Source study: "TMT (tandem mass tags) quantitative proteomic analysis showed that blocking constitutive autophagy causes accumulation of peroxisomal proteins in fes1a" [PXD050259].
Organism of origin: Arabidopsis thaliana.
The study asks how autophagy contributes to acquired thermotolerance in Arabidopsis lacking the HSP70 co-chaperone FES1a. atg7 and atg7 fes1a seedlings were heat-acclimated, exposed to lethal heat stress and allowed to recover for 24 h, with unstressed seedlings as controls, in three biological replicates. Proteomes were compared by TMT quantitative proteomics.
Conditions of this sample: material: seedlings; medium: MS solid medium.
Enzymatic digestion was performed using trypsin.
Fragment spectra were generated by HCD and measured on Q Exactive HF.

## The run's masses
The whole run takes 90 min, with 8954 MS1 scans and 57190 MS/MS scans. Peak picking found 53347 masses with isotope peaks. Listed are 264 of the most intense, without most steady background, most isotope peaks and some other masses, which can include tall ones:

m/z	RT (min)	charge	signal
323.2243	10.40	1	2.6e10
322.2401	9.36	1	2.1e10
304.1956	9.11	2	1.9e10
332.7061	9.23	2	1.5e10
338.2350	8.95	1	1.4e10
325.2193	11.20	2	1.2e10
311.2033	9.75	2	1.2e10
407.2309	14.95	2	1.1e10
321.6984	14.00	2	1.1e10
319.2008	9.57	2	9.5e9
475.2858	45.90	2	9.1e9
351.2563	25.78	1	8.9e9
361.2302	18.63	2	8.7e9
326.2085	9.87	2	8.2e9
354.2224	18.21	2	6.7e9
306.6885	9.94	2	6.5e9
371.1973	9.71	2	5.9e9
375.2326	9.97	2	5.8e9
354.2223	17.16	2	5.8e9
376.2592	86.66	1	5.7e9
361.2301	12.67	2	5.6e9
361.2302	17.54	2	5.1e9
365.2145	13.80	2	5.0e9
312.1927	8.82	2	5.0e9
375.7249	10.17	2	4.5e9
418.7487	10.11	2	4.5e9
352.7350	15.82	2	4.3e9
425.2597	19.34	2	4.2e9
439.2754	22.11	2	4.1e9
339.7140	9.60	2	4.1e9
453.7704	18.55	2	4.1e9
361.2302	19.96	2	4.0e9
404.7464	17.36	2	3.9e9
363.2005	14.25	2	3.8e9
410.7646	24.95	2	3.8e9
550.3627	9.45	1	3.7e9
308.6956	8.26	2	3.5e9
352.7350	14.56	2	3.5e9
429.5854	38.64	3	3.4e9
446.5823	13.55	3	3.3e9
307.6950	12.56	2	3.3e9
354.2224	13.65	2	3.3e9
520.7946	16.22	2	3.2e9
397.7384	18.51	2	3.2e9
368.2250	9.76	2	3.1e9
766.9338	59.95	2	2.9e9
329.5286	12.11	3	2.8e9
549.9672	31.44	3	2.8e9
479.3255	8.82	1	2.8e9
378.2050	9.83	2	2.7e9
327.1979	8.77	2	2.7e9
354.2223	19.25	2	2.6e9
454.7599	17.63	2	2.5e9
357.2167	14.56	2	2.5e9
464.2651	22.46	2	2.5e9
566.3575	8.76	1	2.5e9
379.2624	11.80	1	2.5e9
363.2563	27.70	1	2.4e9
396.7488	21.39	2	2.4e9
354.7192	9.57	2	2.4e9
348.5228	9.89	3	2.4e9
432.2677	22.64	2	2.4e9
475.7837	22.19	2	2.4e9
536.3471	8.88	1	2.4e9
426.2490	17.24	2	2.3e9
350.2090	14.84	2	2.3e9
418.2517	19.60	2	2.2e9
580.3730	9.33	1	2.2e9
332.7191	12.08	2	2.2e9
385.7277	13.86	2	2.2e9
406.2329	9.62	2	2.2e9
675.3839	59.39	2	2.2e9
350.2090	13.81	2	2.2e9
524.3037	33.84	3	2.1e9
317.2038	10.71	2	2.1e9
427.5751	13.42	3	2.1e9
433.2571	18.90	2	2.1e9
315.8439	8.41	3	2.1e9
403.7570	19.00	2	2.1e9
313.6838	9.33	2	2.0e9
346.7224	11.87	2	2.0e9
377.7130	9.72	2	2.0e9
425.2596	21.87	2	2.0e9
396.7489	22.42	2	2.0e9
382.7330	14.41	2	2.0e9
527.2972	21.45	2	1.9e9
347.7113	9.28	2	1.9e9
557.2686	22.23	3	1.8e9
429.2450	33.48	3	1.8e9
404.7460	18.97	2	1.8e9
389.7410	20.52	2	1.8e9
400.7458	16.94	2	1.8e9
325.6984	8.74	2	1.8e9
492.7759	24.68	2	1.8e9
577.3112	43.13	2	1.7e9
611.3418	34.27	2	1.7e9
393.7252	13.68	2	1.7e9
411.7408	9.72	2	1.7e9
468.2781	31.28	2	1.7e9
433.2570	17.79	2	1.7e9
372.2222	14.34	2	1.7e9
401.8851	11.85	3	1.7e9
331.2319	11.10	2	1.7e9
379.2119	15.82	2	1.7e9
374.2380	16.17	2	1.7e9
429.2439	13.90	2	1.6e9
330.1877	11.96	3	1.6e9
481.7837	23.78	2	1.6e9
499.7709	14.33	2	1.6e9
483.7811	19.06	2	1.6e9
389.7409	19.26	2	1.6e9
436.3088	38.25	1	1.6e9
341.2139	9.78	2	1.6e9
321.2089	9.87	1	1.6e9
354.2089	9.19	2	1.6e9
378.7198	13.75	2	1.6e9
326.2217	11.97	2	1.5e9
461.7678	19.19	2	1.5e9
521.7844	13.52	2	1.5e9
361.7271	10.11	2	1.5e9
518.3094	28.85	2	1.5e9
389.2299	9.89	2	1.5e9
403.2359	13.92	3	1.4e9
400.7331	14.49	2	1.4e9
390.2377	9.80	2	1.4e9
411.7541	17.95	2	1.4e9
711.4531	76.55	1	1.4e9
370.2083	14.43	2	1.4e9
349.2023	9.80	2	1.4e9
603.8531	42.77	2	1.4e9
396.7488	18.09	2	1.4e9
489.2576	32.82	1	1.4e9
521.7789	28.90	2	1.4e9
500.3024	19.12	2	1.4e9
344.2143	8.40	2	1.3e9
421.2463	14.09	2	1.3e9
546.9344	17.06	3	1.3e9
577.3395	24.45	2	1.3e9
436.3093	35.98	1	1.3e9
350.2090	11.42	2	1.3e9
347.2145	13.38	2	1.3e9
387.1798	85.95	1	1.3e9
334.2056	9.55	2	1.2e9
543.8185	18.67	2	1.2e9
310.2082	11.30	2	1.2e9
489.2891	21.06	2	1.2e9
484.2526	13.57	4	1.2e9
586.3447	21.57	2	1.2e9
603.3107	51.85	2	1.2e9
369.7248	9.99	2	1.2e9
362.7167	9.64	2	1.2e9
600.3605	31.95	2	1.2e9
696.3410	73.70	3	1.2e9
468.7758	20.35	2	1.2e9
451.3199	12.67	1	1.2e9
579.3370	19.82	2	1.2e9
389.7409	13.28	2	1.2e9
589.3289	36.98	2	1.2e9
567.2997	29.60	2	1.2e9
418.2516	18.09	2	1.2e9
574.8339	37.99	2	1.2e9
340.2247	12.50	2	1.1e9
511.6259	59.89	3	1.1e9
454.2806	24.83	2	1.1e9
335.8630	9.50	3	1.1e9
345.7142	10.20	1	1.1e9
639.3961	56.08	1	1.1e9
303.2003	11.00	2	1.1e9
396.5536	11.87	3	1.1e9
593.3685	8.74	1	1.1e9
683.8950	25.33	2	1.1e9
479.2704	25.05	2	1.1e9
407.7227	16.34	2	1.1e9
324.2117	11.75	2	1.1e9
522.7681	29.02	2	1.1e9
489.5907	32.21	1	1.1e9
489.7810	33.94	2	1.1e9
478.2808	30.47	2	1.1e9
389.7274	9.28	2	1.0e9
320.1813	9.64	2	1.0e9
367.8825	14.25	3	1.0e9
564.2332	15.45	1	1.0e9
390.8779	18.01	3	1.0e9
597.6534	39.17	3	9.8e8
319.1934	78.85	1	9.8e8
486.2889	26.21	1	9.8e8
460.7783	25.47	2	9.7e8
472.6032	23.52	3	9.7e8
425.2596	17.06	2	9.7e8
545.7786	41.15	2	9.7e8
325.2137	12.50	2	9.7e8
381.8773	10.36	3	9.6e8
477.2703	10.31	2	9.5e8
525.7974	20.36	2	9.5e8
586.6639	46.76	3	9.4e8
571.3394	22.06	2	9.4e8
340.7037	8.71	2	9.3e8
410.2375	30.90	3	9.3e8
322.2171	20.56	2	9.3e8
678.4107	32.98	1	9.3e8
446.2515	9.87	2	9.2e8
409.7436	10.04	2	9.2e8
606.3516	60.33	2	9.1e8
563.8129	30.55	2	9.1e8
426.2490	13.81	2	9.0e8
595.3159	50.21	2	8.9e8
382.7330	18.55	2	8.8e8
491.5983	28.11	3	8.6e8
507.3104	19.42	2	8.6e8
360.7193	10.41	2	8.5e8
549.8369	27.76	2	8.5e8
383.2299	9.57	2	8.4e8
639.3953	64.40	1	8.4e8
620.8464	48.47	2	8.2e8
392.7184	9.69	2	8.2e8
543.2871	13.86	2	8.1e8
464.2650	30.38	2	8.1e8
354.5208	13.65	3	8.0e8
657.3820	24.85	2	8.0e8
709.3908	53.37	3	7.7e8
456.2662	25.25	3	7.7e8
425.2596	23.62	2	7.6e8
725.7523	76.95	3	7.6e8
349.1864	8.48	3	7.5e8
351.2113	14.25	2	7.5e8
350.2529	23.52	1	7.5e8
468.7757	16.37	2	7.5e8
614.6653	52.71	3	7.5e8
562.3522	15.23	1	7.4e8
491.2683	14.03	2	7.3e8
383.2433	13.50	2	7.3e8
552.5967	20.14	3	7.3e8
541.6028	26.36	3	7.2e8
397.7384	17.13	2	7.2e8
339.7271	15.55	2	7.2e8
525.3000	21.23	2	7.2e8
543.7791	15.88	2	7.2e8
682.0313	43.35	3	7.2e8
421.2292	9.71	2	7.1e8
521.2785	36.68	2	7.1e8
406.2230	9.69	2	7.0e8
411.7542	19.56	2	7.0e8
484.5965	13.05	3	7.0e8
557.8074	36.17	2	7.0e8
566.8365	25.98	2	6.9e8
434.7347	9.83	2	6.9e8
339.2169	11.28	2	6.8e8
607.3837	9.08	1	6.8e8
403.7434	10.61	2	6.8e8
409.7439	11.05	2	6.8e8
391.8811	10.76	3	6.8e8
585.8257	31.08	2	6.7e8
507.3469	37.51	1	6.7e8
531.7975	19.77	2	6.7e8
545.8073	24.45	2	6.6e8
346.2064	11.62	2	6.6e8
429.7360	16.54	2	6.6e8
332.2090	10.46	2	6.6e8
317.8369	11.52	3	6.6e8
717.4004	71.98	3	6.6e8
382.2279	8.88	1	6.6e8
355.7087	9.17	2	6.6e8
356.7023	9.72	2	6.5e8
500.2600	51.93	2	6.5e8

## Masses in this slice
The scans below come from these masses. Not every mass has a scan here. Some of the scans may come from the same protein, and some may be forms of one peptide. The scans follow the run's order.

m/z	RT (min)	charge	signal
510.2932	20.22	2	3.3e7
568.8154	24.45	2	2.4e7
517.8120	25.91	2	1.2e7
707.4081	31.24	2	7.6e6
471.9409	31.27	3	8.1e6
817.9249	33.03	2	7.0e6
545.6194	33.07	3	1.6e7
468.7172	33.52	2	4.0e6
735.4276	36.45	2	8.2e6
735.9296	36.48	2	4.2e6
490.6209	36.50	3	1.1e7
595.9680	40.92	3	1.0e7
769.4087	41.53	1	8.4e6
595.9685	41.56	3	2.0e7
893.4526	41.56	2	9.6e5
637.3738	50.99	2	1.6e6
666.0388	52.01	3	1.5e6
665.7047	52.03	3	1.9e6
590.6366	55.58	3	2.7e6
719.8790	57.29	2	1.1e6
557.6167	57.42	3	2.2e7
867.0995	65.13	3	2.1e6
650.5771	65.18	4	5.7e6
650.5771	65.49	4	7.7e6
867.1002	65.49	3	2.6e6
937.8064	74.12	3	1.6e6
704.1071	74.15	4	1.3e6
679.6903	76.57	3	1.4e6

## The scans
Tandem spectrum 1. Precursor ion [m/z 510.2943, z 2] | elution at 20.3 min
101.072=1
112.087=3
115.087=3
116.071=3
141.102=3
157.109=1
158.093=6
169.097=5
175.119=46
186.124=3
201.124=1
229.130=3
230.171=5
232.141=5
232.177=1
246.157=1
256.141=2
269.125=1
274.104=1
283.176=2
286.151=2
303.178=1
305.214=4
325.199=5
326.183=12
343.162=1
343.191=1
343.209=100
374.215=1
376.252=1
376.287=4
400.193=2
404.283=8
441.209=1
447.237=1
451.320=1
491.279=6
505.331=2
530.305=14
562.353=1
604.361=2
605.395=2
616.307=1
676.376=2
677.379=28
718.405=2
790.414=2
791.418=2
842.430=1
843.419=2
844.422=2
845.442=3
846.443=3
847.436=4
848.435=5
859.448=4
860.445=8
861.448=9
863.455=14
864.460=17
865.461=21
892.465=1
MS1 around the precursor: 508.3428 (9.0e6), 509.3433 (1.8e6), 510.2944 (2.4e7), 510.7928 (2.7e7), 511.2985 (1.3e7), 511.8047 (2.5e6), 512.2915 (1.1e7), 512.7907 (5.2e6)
Rank 1: (tmtpro)-VTGDPAR (85%); else other (15%)
Fragment ions: immonium R-NH3 at 112.087; internal PA-CO at 141.102; y1-H2O at 157.109; y1-NH3 at 158.093; internal PA at 169.097; y1 at 175.119; y2-NH3 at 229.130; y2 at 246.157; internal TGD at 274.104; intact tag at 305.214; y3-H2O at 325.199; y3-NH3 at 326.183; y3 at 343.209; a1 at 376.287; b1 at 404.283; y4-NH3 at 441.209; b2 at 505.331; b3 at 562.353; y6 at 616.307; b4 at 677.379

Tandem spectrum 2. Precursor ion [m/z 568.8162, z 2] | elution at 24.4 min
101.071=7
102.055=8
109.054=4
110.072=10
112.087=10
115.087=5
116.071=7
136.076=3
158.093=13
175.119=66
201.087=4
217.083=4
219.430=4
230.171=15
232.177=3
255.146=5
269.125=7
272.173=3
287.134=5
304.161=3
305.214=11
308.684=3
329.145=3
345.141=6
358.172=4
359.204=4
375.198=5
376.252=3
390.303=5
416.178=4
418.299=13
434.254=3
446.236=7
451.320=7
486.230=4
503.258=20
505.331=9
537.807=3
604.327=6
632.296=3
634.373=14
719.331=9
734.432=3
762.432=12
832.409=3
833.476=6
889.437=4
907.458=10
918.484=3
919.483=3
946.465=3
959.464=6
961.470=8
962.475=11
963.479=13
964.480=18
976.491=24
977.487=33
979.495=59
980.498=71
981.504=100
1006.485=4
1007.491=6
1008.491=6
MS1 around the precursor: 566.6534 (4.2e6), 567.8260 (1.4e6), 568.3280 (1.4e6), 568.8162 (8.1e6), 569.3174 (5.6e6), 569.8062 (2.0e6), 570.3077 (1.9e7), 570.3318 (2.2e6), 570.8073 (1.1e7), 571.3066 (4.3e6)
Rank 1: (tmtpro)-LSEQAER (99%)
Fragment ions: immonium Q at 101.071; immonium E at 102.055; immonium R-NH3 at 112.087; y1-NH3 at 158.093; y1 at 175.119; y2-NH3 at 287.134; y2 at 304.161; intact tag at 305.214; internal EQA at 329.145; internal SEQ at 345.141; y3-NH3 at 358.172; y3 at 375.198; a1 at 390.303; internal SEQA at 416.178; b1 at 418.299; y4-NH3 at 486.230; y4 at 503.258; b2 at 505.331; y5 at 632.296; b3 at 634.373; y6 at 719.331; a4 at 734.432; b4 at 762.432; b5 at 833.476

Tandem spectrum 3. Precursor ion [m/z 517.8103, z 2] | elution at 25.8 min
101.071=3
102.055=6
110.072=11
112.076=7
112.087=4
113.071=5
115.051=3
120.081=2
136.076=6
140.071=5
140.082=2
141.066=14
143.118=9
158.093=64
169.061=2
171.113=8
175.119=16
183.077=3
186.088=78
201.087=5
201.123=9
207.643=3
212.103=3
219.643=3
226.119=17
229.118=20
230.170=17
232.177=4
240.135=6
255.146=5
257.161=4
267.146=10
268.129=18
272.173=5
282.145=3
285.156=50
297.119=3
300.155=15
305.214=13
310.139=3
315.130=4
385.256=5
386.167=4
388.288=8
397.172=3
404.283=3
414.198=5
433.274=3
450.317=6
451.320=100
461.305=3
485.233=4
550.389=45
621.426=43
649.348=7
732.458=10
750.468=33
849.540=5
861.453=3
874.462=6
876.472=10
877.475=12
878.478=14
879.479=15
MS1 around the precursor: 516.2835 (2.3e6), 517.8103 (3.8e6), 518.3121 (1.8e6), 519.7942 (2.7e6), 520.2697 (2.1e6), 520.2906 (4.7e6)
Rank 1: NAVEAVK(tmtpro) (98%)
Fragment ions: immonium E at 102.055; internal AV-CO at 143.118; a2 at 158.093; b2-NH3 at 169.061; internal AV at 171.113; internal EA-H2O at 183.077; b2 at 186.088; internal EA at 201.087; internal VE-CO at 201.123; internal VE at 229.118; a3 at 257.161; b3-H2O at 267.146; b3-NH3 at 268.129; internal AVE-H2O at 282.145; b3 at 285.156; internal AVE at 300.155; intact tag at 305.214; b4-NH3 at 397.172; b4 at 414.198; y1 at 451.320; b5 at 485.233; y2 at 550.389; y3 at 621.426; y4-H2O at 732.458; y4 at 750.468; y5 at 849.540

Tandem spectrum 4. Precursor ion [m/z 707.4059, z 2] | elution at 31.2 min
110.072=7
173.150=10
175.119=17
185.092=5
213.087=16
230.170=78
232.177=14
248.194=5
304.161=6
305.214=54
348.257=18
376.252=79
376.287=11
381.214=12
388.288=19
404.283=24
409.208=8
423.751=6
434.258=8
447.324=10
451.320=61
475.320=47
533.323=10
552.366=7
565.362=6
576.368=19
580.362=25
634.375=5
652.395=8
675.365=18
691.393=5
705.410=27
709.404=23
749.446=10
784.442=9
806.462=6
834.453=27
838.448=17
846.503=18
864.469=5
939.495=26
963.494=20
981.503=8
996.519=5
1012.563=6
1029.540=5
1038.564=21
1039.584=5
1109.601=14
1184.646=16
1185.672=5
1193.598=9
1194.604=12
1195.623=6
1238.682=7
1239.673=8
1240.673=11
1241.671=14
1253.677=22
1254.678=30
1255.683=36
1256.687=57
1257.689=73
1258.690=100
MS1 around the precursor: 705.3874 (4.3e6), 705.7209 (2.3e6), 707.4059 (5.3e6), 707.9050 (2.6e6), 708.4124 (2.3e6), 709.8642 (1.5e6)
Rank 1: (tmtpro)-AVTEEEK(tmtpro) (99%)
Fragment ions: intact tag at 305.214; a1 at 348.257; b1 at 376.252; a2 at 447.324; y1 at 451.320; b2 at 475.320; b3 at 576.368; y2 at 580.362; y3-H2O at 691.393; b4 at 705.410; y3 at 709.404; a5 at 806.462; b5 at 834.453; y4 at 838.448; y5 at 939.495; b6 at 963.494; y6 at 1038.564

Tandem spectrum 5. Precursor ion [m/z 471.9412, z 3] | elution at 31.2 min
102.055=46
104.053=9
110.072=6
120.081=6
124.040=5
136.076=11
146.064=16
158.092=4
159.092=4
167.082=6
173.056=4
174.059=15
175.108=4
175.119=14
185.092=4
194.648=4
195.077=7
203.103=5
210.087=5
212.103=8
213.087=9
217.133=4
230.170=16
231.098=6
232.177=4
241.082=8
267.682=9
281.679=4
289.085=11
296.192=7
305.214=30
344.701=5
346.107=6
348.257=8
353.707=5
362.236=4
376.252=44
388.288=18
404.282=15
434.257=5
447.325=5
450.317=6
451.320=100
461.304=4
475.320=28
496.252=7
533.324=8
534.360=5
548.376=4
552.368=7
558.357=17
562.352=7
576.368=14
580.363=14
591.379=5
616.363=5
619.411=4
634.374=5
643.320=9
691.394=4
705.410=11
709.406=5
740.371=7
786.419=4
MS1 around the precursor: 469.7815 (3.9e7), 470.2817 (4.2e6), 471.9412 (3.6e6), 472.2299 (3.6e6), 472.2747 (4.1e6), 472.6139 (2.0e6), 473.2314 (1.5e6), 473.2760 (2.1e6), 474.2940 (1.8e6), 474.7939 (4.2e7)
Same neutral mass as scan 4, at another charge and at about the same time. Recurring here: that scan's b1, b2, b3, b4, y1, y2 and y3.
Rank 1: (tmtpro)-AVTEEEK(tmtpro) (98%)
Fragment ions: immonium E at 102.055; y2-H2O++ at 281.679; intact tag at 305.214; a1 at 348.257; b1 at 376.252; a2 at 447.325; y1 at 451.320; b2 at 475.320; a3 at 548.376; b3-H2O at 558.357; y2-H2O at 562.352; b3 at 576.368; y2 at 580.363; y3-H2O at 691.394; b4 at 705.410; y3 at 709.406

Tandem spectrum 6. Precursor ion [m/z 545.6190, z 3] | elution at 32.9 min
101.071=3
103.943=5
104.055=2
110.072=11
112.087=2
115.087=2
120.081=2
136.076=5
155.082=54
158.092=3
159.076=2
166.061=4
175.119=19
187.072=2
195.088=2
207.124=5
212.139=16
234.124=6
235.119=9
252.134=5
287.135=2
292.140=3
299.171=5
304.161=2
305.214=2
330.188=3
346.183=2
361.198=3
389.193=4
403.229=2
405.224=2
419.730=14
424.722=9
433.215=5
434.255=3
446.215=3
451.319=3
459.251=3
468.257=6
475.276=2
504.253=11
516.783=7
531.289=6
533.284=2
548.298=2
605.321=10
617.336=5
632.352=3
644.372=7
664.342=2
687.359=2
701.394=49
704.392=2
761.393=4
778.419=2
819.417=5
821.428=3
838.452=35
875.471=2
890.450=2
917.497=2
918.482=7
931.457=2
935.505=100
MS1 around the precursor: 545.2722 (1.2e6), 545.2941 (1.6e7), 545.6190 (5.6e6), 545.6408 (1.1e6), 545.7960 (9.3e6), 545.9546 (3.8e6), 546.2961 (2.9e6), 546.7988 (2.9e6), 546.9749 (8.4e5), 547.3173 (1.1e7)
Rank 1: (tmtpro)-ENGVDAQIASGGGR (90%)
Fragment ions: immonium Q at 101.071; immonium R-NH3 at 112.087; y1-NH3 at 158.092; y1 at 175.119; intact tag at 305.214; y4 at 346.183; y5 at 433.215; b1 at 434.255; y6 at 504.253; b2 at 548.298; b3 at 605.321; y7 at 617.336; b4-NH3 at 687.359; b4 at 704.392; b5 at 819.417; b6 at 890.450; y10 at 931.457

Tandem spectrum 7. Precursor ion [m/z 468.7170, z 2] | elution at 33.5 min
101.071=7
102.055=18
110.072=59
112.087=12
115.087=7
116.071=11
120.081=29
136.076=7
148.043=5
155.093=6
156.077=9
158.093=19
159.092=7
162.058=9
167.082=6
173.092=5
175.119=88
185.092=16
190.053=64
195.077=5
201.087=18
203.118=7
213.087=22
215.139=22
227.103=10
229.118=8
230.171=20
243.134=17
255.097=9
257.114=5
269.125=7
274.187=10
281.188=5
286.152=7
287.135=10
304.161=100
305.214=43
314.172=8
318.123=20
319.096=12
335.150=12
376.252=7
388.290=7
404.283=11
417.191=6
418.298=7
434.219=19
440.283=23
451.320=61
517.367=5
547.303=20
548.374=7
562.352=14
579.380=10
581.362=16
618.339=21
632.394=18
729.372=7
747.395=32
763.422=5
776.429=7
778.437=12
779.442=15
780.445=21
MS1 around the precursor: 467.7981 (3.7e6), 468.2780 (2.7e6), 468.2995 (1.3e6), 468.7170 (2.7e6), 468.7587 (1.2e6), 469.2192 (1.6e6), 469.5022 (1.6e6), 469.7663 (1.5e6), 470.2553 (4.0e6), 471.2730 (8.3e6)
Rank 1: (ac)-M(ox)EALVC(cam)R (99%)
Fragment ions: immonium E at 102.055; immonium R-NH3 at 112.087; y1-NH3 at 158.093; a1 at 162.058; y1 at 175.119; b1 at 190.053; b2-CH4SO at 255.097; internal EAL at 314.172; y2-NH3 at 318.123; b2 at 319.096; y2 at 335.150; y3-NH3 at 417.191; y3 at 434.219; y4 at 547.303; y5 at 618.339; y6-H2O at 729.372

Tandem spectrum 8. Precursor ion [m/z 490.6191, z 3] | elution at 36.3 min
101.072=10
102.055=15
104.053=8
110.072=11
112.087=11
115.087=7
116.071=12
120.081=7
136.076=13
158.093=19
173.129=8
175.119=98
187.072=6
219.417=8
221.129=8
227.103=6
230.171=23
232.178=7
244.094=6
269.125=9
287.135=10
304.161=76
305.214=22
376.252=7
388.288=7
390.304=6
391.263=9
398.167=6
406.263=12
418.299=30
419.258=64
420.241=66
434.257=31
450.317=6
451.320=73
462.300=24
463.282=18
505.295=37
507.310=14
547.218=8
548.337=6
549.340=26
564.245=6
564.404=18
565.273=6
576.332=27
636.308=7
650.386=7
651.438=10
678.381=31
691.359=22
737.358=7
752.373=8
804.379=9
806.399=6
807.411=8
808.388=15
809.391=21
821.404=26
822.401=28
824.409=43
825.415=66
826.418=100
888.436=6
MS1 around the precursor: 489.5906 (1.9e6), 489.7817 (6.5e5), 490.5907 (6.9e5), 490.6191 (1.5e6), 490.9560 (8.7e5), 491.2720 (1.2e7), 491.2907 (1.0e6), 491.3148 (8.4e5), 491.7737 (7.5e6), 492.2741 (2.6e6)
Rank 1: (tmtpro)-EAADQSLK(tmtpro) (99%)
Fragment ions: immonium Q at 101.072; immonium E at 102.055; intact tag at 305.214; a1 at 406.263; b1 at 434.257; y1 at 451.320; b2 at 505.295; a3 at 548.337; y2 at 564.404; b3 at 576.332; y3 at 651.438; b4 at 691.359; b6-H2O at 888.436

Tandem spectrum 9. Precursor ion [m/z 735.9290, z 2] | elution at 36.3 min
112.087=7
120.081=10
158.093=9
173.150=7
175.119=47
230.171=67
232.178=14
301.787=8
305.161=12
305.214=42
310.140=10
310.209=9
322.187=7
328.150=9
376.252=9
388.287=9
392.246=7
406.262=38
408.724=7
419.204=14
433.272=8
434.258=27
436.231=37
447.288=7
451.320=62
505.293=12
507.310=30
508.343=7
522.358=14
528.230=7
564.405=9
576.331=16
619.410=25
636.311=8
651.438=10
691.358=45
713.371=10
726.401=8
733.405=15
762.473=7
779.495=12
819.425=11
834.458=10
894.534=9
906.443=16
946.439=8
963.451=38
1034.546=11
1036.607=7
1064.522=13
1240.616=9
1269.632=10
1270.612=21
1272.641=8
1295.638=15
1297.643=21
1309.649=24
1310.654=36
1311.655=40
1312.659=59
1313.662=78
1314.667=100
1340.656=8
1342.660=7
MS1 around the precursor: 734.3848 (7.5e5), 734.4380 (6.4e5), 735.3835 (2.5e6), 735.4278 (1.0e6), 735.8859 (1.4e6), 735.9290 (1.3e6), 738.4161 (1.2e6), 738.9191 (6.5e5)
Rank 1: (tmtpro)-EAADQSLK(tmtpro) selected as M+1 (99%)
Fragment ions: intact tag at 305.214; a1 at 406.262; b1 at 434.258; y1 at 451.320; b2 at 505.293; y2 at 564.405; b3 at 576.331; y3 at 651.438; b4 at 691.358; y4-NH3 at 762.473; y4 at 779.495; b5 at 819.425; b6 at 906.443; y7 at 1036.607

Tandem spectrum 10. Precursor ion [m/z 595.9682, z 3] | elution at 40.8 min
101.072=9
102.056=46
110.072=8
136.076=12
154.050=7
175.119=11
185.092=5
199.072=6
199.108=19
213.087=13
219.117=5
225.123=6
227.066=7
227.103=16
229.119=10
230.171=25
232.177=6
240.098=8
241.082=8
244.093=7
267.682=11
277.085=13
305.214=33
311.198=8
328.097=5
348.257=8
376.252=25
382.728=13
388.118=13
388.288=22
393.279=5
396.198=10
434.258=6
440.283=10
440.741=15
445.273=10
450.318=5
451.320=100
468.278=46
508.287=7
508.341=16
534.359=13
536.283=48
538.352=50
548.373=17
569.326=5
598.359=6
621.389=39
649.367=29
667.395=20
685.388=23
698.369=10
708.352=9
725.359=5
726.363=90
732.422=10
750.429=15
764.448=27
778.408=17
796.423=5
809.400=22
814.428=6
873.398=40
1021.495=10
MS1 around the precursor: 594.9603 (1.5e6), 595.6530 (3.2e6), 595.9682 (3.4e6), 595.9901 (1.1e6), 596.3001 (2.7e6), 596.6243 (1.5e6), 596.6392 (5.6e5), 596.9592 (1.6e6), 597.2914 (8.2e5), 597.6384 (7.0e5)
Rank 1: (tmtpro)-YEEM(ox)VESM(ox)K(tmtpro) (99%)
Fragment ions: immonium E at 102.056; immonium Y at 136.076; intact tag at 305.214; a1 at 440.283; y1 at 451.320; b1 at 468.278; y2-CH4SO at 534.359; a2 at 569.326; y2 at 598.359; y3-CH4SO at 621.389; y3 at 685.388; a3 at 698.369; b3-H2O at 708.352; b3 at 726.363; y4-CH4SO at 750.429; y4-H2O at 796.423; b4-CH4SO at 809.400; y4 at 814.428; b4 at 873.398

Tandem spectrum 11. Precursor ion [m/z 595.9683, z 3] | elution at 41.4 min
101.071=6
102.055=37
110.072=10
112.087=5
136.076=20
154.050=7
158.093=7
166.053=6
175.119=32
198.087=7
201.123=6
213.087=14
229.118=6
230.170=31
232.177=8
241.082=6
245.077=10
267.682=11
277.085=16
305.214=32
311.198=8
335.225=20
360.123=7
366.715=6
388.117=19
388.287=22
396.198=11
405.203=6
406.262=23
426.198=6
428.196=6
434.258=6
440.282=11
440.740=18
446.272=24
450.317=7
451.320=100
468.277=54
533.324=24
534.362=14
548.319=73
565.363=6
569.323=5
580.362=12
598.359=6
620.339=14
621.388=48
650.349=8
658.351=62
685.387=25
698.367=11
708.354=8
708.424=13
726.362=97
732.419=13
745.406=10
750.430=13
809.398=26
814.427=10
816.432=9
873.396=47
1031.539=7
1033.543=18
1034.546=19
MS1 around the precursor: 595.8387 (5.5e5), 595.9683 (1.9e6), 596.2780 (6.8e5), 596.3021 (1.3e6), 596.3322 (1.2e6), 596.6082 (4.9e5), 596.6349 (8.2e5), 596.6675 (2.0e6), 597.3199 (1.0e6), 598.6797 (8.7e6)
The same precursor as scan 10. The peaks in common include scan 10's b1, b3, b4, y1, y2, y3 and y4.
Rank 1: (tmtpro)-YEEM(ox)VESM(ox)K(tmtpro) (99%)
Fragment ions: immonium E at 102.055; immonium Y at 136.076; intact tag at 305.214; a1 at 440.282; y1 at 451.320; b1 at 468.277; a2 at 569.323; y2 at 598.359; y3-CH4SO at 621.388; y3 at 685.387; a3 at 698.367; b3-H2O at 708.354; b3 at 726.362; y4-CH4SO at 750.430; b4-CH4SO at 809.398; y4 at 814.427; b4 at 873.396

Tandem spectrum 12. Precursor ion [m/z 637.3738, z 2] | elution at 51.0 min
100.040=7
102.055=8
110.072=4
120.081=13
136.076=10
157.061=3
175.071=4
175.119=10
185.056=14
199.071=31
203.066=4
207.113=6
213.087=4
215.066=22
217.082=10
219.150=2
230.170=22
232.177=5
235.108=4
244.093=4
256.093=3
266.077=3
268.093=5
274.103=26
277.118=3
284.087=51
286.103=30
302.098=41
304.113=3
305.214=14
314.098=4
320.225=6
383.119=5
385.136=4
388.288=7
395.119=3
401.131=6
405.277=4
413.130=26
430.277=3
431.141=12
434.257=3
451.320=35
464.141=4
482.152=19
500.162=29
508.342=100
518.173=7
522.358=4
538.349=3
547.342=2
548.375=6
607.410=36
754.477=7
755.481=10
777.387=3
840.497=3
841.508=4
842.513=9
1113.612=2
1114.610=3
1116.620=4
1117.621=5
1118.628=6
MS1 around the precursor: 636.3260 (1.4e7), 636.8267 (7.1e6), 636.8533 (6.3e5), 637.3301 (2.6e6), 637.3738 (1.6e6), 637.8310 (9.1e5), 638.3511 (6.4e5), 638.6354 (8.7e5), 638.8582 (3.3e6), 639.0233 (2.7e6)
Rank 1: unknown

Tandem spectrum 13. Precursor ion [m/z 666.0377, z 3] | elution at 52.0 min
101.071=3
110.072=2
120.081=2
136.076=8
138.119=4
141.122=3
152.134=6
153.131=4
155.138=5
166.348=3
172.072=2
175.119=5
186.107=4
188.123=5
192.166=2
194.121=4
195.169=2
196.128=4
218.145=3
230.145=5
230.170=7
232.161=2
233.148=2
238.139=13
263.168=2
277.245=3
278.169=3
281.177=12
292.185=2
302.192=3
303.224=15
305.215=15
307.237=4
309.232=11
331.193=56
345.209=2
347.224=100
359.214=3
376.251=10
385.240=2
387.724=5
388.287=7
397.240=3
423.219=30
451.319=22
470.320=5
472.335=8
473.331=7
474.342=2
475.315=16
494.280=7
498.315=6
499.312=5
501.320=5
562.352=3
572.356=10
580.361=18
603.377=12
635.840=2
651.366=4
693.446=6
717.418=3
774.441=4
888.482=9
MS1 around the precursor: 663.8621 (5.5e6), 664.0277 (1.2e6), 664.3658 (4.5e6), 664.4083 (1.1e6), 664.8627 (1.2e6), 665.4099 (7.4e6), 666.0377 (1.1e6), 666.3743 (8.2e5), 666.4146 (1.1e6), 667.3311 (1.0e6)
Rank 1: (tmtpro)-AVQNGNVEDAIEK(tmtpro) selected as M+1 (99%)
Fragment ions: immonium Q at 101.071; intact tag at 305.215; y3++ at 347.224; b1 at 376.251; y1 at 451.319; b2 at 475.315; y2-H2O at 562.352; y2 at 580.361; b3 at 603.377; y3 at 693.446; b4 at 717.418; b5 at 774.441; b6 at 888.482

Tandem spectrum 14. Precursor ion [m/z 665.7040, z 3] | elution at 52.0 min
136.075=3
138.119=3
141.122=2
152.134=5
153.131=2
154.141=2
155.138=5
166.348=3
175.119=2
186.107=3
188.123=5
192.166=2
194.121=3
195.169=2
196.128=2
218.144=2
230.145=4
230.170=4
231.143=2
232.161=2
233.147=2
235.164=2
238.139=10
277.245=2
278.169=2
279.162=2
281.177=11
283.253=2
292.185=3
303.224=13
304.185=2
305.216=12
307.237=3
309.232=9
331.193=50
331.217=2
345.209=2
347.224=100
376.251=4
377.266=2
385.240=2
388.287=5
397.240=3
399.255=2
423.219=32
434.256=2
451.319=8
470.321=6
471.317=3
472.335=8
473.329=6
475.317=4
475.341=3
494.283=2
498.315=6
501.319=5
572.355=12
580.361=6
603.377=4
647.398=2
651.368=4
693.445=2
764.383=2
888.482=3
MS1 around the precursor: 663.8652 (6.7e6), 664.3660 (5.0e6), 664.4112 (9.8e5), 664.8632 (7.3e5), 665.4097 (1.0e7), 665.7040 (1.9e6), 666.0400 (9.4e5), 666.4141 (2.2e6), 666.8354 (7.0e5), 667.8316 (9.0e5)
Rank 1: (tmtpro)-AVQNGNVEDAIEK(tmtpro) (99%)
Fragment ions: intact tag at 305.216; y3++ at 347.224; b1 at 376.251; y1 at 451.319; b2 at 475.317; y2 at 580.361; b3 at 603.377; y3 at 693.445; b6 at 888.482

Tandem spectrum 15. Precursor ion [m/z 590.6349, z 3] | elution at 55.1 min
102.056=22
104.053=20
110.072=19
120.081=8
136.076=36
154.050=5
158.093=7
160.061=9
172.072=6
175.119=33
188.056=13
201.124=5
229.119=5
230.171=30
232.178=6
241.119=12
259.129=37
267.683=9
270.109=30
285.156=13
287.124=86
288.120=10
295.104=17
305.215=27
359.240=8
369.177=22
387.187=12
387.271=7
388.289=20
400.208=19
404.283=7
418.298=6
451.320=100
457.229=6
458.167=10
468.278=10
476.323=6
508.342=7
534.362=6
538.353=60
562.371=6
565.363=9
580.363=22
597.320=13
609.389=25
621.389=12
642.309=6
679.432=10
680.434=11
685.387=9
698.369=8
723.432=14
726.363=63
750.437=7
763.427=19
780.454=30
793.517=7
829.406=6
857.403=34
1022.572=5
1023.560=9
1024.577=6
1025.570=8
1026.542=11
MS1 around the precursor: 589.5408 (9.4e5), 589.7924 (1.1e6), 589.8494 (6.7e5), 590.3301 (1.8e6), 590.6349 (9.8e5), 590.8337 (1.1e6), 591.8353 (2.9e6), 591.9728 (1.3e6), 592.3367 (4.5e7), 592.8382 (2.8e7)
Against scan 10, this peptide measures about 16.00 Da lighter. Shared peaks include scan 10's b1, b3, y1 and y3. Moved by the same mass: scan 10's b4 to 857.403.
Rank 1: (tmtpro)-YEEMVESM(ox)K(tmtpro) (95%)
Fragment ions: immonium E at 102.056; immonium M at 104.053; immonium Y at 136.076; intact tag at 305.215; y1 at 451.320; b1 at 468.278; b2 at 597.320; y3-CH4SO at 621.389; y3 at 685.387; a3 at 698.369; b3 at 726.363; y4-CH4SO at 750.437; a4 at 829.406; b4 at 857.403

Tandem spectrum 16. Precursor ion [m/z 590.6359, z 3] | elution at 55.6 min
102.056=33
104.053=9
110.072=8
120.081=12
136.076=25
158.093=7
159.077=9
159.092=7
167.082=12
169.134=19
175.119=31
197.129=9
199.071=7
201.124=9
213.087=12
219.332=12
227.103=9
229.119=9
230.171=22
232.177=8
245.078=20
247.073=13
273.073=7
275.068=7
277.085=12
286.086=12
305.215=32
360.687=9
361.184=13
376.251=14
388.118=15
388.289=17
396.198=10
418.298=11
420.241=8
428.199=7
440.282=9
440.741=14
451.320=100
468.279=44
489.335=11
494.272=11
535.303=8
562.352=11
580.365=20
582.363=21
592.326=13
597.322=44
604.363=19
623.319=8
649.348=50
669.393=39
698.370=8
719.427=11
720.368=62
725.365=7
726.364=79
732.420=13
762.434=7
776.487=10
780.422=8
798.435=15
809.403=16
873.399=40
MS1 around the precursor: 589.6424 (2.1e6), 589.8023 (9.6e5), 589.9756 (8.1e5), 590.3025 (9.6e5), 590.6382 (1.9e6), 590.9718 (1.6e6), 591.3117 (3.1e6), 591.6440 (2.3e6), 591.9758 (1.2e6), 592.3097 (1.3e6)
The same precursor as scan 15. A modification may sit on another residue here, which would move the fragments between the two sites. The peaks in common include that scan's b1, b2, b3 and y1.
Rank 1: (tmtpro)-YEEM(ox)VESMK(tmtpro) (99%)
Fragment ions: immonium E at 102.056; immonium M at 104.053; immonium Y at 136.076; intact tag at 305.215; a1 at 440.282; y5-NH3++ at 440.741; y1 at 451.320; b1 at 468.279; y2 at 582.363; b2 at 597.322; y3 at 669.393; a3 at 698.370; b3 at 726.364; y4-H2O at 780.422; y4 at 798.435; b4-CH4SO at 809.403; b4 at 873.399

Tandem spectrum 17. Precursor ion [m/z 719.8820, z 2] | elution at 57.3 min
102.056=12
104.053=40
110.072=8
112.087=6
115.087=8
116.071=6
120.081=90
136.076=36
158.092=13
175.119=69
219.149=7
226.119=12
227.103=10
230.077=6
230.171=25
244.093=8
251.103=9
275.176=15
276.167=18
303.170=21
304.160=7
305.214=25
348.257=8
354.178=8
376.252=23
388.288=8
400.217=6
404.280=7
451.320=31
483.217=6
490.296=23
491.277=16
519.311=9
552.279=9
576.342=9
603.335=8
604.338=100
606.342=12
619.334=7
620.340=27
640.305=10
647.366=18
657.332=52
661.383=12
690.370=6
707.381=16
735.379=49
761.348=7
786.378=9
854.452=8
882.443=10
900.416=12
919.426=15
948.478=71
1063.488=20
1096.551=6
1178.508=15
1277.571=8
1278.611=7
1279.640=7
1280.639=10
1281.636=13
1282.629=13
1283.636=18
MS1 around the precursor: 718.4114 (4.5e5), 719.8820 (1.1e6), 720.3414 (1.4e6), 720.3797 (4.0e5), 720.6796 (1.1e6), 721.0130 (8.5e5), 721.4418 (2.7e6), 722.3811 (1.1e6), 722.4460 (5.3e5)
Rank 1: (tmtpro)-AN(deam)GLPEFETR (99%)
Fragment ions: immonium E at 102.056; immonium R-NH3 at 112.087; immonium F at 120.081; y1-NH3 at 158.092; y1 at 175.119; y2 at 276.167; intact tag at 305.214; a1 at 348.257; b1 at 376.252; b2 at 491.277; y4 at 552.279; b4 at 661.383; y6-NH3 at 761.348; y8 at 948.478

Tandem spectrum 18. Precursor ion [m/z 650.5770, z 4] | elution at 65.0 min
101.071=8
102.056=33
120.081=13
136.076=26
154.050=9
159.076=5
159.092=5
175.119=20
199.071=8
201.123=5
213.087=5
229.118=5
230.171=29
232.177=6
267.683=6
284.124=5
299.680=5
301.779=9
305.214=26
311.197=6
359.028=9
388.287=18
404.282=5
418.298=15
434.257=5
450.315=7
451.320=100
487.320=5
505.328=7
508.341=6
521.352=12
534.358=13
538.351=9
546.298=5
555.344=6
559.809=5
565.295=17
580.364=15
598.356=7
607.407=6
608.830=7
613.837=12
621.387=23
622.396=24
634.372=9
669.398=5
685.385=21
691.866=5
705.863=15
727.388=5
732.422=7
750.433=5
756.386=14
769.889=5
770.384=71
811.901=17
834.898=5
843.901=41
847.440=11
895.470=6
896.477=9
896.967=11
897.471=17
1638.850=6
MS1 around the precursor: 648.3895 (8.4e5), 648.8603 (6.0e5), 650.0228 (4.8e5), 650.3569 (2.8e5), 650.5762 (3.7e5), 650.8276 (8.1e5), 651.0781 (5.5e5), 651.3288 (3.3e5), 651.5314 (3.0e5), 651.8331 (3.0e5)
Against scan 11, this peptide measures about 813.40 Da heavier. Recurring here: that scan's y1, y2 and y3.
Rank 1: (tmtpro)-LSEQAERYEEM(ox)VESM(ox)K(tmtpro) (99%)
Fragment ions: immonium Q at 101.071; immonium E at 102.056; immonium Y at 136.076; internal VE-CO at 201.123; internal VE at 229.118; y2-CH4SO++ at 267.683; y2++ at 299.680; intact tag at 305.214; b1 at 418.298; y1 at 451.320; b2-H2O at 487.320; b2 at 505.328; y2-CH4SO at 534.358; b7++ at 559.809; y2 at 598.356; y3-CH4SO at 621.387; b3 at 634.372; y3 at 685.385; b9++ at 705.863; y4-CH4SO at 750.433; b10++ at 770.384; b11-H2O++ at 834.898; b11++ at 843.901; y5-NH3 at 896.477

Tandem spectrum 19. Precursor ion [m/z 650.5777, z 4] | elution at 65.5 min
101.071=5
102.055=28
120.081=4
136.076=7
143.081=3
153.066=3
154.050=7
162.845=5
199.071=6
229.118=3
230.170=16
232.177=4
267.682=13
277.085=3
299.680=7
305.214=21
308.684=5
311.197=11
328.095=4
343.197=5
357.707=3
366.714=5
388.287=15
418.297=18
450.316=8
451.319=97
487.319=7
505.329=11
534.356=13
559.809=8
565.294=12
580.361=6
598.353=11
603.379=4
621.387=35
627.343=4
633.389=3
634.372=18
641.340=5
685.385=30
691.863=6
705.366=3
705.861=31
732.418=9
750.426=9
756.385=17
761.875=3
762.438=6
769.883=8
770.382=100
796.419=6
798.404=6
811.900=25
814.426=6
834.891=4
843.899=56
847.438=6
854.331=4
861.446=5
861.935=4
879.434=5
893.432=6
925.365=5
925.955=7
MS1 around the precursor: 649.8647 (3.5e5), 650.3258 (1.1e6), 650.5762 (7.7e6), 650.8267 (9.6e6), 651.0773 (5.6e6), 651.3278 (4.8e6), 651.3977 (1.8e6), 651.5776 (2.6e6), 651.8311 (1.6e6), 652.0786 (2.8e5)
The same precursor as scan 18. Recurring here: that scan's b7++, b9++, b10++, b11++, y1, y2, y2++ and y3.
Rank 1: (tmtpro)-LSEQAERYEEM(ox)VESM(ox)K(tmtpro) (99%)
Fragment ions: immonium Q at 101.071; immonium E at 102.055; immonium Y at 136.076; internal VE at 229.118; y2-CH4SO++ at 267.682; internal EM(ox) at 277.085; y2++ at 299.680; intact tag at 305.214; y3-CH4SO++ at 311.197; y3++ at 343.197; b1 at 418.297; y1 at 451.319; b2-H2O at 487.319; b2 at 505.329; y2-CH4SO at 534.356; b7++ at 559.809; y2 at 598.353; y3-CH4SO at 621.387; b3 at 634.372; b8++ at 641.340; y3 at 685.385; b9++ at 705.861; y4-CH4SO at 750.426; b10-NH3++ at 761.875; b10++ at 770.382; y4-H2O at 796.419; y4 at 814.426; b11-H2O++ at 834.891; b11++ at 843.899; b12++ at 893.432

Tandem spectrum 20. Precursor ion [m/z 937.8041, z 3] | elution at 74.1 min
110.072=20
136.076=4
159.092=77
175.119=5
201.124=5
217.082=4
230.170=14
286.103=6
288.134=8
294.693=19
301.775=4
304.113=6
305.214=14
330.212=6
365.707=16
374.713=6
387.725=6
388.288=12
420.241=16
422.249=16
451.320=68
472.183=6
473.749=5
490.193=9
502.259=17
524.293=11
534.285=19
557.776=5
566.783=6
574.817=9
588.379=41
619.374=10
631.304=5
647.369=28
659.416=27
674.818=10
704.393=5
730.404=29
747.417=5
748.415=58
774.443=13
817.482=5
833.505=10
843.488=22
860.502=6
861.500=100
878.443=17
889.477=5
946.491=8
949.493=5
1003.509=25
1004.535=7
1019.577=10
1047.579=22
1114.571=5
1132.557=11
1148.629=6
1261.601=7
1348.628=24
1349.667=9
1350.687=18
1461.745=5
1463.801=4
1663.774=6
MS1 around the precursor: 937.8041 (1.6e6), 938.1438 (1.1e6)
Rank 1: (tmtpro)-DNLTLWTSDISEEGGDDAHK(tmtpro) (99%)
Fragment ions: immonium H at 110.072; immonium W at 159.092; internal IS at 201.124; internal SE at 217.082; internal TSD-H2O at 286.103; internal WT at 288.134; y2++ at 294.693; internal TSD at 304.113; intact tag at 305.214; y3++ at 330.212; y4++ at 387.725; b1 at 420.241; y1 at 451.320; y6++ at 473.749; internal WTSD at 490.193; y7++ at 502.259; b2 at 534.285; y8-H2O++ at 557.776; y8++ at 566.783; y2 at 588.379; a3 at 619.374; y9++ at 631.304; b3 at 647.369; y3 at 659.416; y10++ at 674.818; b4-H2O at 730.404; b4 at 748.415; y4 at 774.443; a5 at 833.505; b5-H2O at 843.488; b5 at 861.500; y5 at 889.477; y6 at 946.491; y7 at 1003.509; b6 at 1047.579; y8 at 1132.557; b7 at 1148.629; y9 at 1261.601; y10 at 1348.628; b9 at 1350.687; y13 at 1663.774

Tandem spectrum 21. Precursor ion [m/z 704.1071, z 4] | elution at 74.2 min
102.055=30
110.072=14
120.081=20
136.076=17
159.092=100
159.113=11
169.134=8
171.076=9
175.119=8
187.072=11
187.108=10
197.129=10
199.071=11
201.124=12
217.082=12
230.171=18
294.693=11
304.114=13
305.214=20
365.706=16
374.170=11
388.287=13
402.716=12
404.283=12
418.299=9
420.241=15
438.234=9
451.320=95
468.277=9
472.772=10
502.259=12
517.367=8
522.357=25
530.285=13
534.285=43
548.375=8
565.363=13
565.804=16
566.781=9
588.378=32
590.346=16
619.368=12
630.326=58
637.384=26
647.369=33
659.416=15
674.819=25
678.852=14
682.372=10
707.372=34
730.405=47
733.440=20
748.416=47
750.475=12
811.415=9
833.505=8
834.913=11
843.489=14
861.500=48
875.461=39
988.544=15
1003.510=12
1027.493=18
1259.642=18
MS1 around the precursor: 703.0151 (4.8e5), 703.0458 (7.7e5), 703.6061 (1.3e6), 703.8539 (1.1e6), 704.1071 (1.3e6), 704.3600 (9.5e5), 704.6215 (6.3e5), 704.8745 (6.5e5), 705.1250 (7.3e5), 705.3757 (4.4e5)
Rank 1: (tmtpro)-DNLTLWTSDISEEGGDDAHK(tmtpro) selected as M+2 (99%)
Fragment ions: immonium E at 102.055; immonium H at 110.072; immonium W at 159.092; internal EG at 187.072; internal SE-H2O at 199.071; internal IS at 201.124; internal SE at 217.082; y2++ at 294.693; internal TSD at 304.114; intact tag at 305.214; b1 at 420.241; y1 at 451.320; y7++ at 502.259; b2 at 534.285; y8++ at 566.781; y2 at 588.378; a3 at 619.368; b3 at 647.369; y3 at 659.416; y10++ at 674.819; b4-H2O at 730.405; b4 at 748.416; a5 at 833.505; b5-H2O at 843.489; b5 at 861.500; y7 at 1003.510

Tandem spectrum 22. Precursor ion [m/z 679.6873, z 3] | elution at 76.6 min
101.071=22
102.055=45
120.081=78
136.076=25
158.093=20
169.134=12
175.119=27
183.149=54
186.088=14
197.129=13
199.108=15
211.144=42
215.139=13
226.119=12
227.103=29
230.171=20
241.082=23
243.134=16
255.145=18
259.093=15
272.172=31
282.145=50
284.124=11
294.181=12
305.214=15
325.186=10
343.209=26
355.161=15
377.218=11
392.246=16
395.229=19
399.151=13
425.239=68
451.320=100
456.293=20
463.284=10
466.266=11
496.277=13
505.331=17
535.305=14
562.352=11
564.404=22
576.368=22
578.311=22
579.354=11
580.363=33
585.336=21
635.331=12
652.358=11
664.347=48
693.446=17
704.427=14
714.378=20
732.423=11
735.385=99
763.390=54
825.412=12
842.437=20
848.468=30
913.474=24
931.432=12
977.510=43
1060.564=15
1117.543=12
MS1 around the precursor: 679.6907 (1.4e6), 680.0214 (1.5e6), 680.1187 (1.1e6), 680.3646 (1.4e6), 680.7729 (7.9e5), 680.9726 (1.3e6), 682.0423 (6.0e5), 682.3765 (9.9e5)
Rank 1: (tmtpro)-TEEALEFAQEELAPR (99%)
Fragment ions: immonium Q at 101.071; immonium E at 102.055; immonium F at 120.081; y1-NH3 at 158.093; y1 at 175.119; y2-NH3 at 255.145; y2 at 272.172; intact tag at 305.214; y3 at 343.209; y4 at 456.293; b2 at 535.305; y5 at 585.336; b3 at 664.347; y6 at 714.378; b4 at 735.385; y7-NH3 at 825.412; y7 at 842.437; b5 at 848.468; y8 at 913.474; b6 at 977.510

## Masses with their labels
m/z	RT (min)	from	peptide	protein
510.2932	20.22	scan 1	(tmtpro)-VTGDPAR	ABCI20
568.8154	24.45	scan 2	(tmtpro)-LSEQAER	phosphoenolpyruvate carboxylase (A0A7G2EJX0) (or a close relative)
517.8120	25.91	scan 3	NAVEAVK(tmtpro)	PGM1
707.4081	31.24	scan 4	(tmtpro)-AVTEEEK(tmtpro)	ABCI20
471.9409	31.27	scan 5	(tmtpro)-AVTEEEK(tmtpro)	ABCI20
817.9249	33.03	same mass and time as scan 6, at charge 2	(tmtpro)-ENGVDAQIASGGGR	PGM1
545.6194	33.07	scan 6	(tmtpro)-ENGVDAQIASGGGR	PGM1
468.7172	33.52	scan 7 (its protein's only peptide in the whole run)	(ac)-M(ox)EALVC(cam)R	hypothetical protein (A0A7G2EVJ2) (rests on one peptide)
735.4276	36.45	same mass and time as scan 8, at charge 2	(tmtpro)-EAADQSLK(tmtpro)	phosphoenolpyruvate carboxylase (A0A7G2EJX0)
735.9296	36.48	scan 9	(tmtpro)-EAADQSLK(tmtpro) selected as M+1	phosphoenolpyruvate carboxylase (A0A7G2EJX0)
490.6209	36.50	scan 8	(tmtpro)-EAADQSLK(tmtpro)	phosphoenolpyruvate carboxylase (A0A7G2EJX0)
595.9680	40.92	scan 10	(tmtpro)-YEEM(ox)VESM(ox)K(tmtpro)	phosphoenolpyruvate carboxylase (A0A7G2EJX0)
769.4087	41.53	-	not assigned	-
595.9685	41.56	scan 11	(tmtpro)-YEEM(ox)VESM(ox)K(tmtpro)	phosphoenolpyruvate carboxylase (A0A7G2EJX0)
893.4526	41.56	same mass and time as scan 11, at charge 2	(tmtpro)-YEEM(ox)VESM(ox)K(tmtpro)	phosphoenolpyruvate carboxylase (A0A7G2EJX0)
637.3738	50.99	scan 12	not assigned	-
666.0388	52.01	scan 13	(tmtpro)-AVQNGNVEDAIEK(tmtpro) selected as M+1	GID8
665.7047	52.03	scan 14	(tmtpro)-AVQNGNVEDAIEK(tmtpro)	GID8
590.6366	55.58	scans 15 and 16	(tmtpro)-YEEM(ox)VESMK(tmtpro)	phosphoenolpyruvate carboxylase (A0A7G2EJX0)
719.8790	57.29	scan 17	(tmtpro)-AN(deam)GLPEFETR	ABCI20
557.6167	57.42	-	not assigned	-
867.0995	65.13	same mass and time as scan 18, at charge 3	(tmtpro)-LSEQAERYEEM(ox)VESM(ox)K(tmtpro)	phosphoenolpyruvate carboxylase (A0A7G2EJX0)
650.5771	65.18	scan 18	(tmtpro)-LSEQAERYEEM(ox)VESM(ox)K(tmtpro)	phosphoenolpyruvate carboxylase (A0A7G2EJX0)
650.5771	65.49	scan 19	(tmtpro)-LSEQAERYEEM(ox)VESM(ox)K(tmtpro)	phosphoenolpyruvate carboxylase (A0A7G2EJX0)
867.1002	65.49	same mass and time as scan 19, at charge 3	(tmtpro)-LSEQAERYEEM(ox)VESM(ox)K(tmtpro)	phosphoenolpyruvate carboxylase (A0A7G2EJX0)
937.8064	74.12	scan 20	(tmtpro)-DNLTLWTSDISEEGGDDAHK(tmtpro)	phosphoenolpyruvate carboxylase (A0A7G2EJX0)
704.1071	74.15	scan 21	(tmtpro)-DNLTLWTSDISEEGGDDAHK(tmtpro) selected as M+2	phosphoenolpyruvate carboxylase (A0A7G2EJX0)
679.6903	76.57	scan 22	(tmtpro)-TEEALEFAQEELAPR	GID8

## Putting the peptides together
- Scans 1, 4, 5 and 17: 3 peptides of ABC transporter I family member 20 (ABCI20, Q9LZ98). These scans cover residues 2-8, 276-285 and 291-297 of its 328 residues.
- Scans 2, 8, 9, 10, 11, 15, 16, 18, 19, 20 and 21: 5 peptides of phosphoenolpyruvate carboxylase (AT9943_LOCUS9249, A0A7G2EJX0). These scans cover residues 974-989, 1104-1111 and 1187-1206 of its 1221 residues. 1 of the peptides could also come from a close relative.
- Scans 3 and 6: 2 peptides of 2,3-bisphosphoglycerate-independent phosphoglycerate mutase 1 (PGM1, O04499). These scans cover residues 192-205 and 238-244 of its 557 residues.
- Scans 13, 14 and 22: 2 peptides of Protein GID8 homolog (GID8, Q84WK5). These scans cover residues 88-100 and 133-147 of its 243 residues.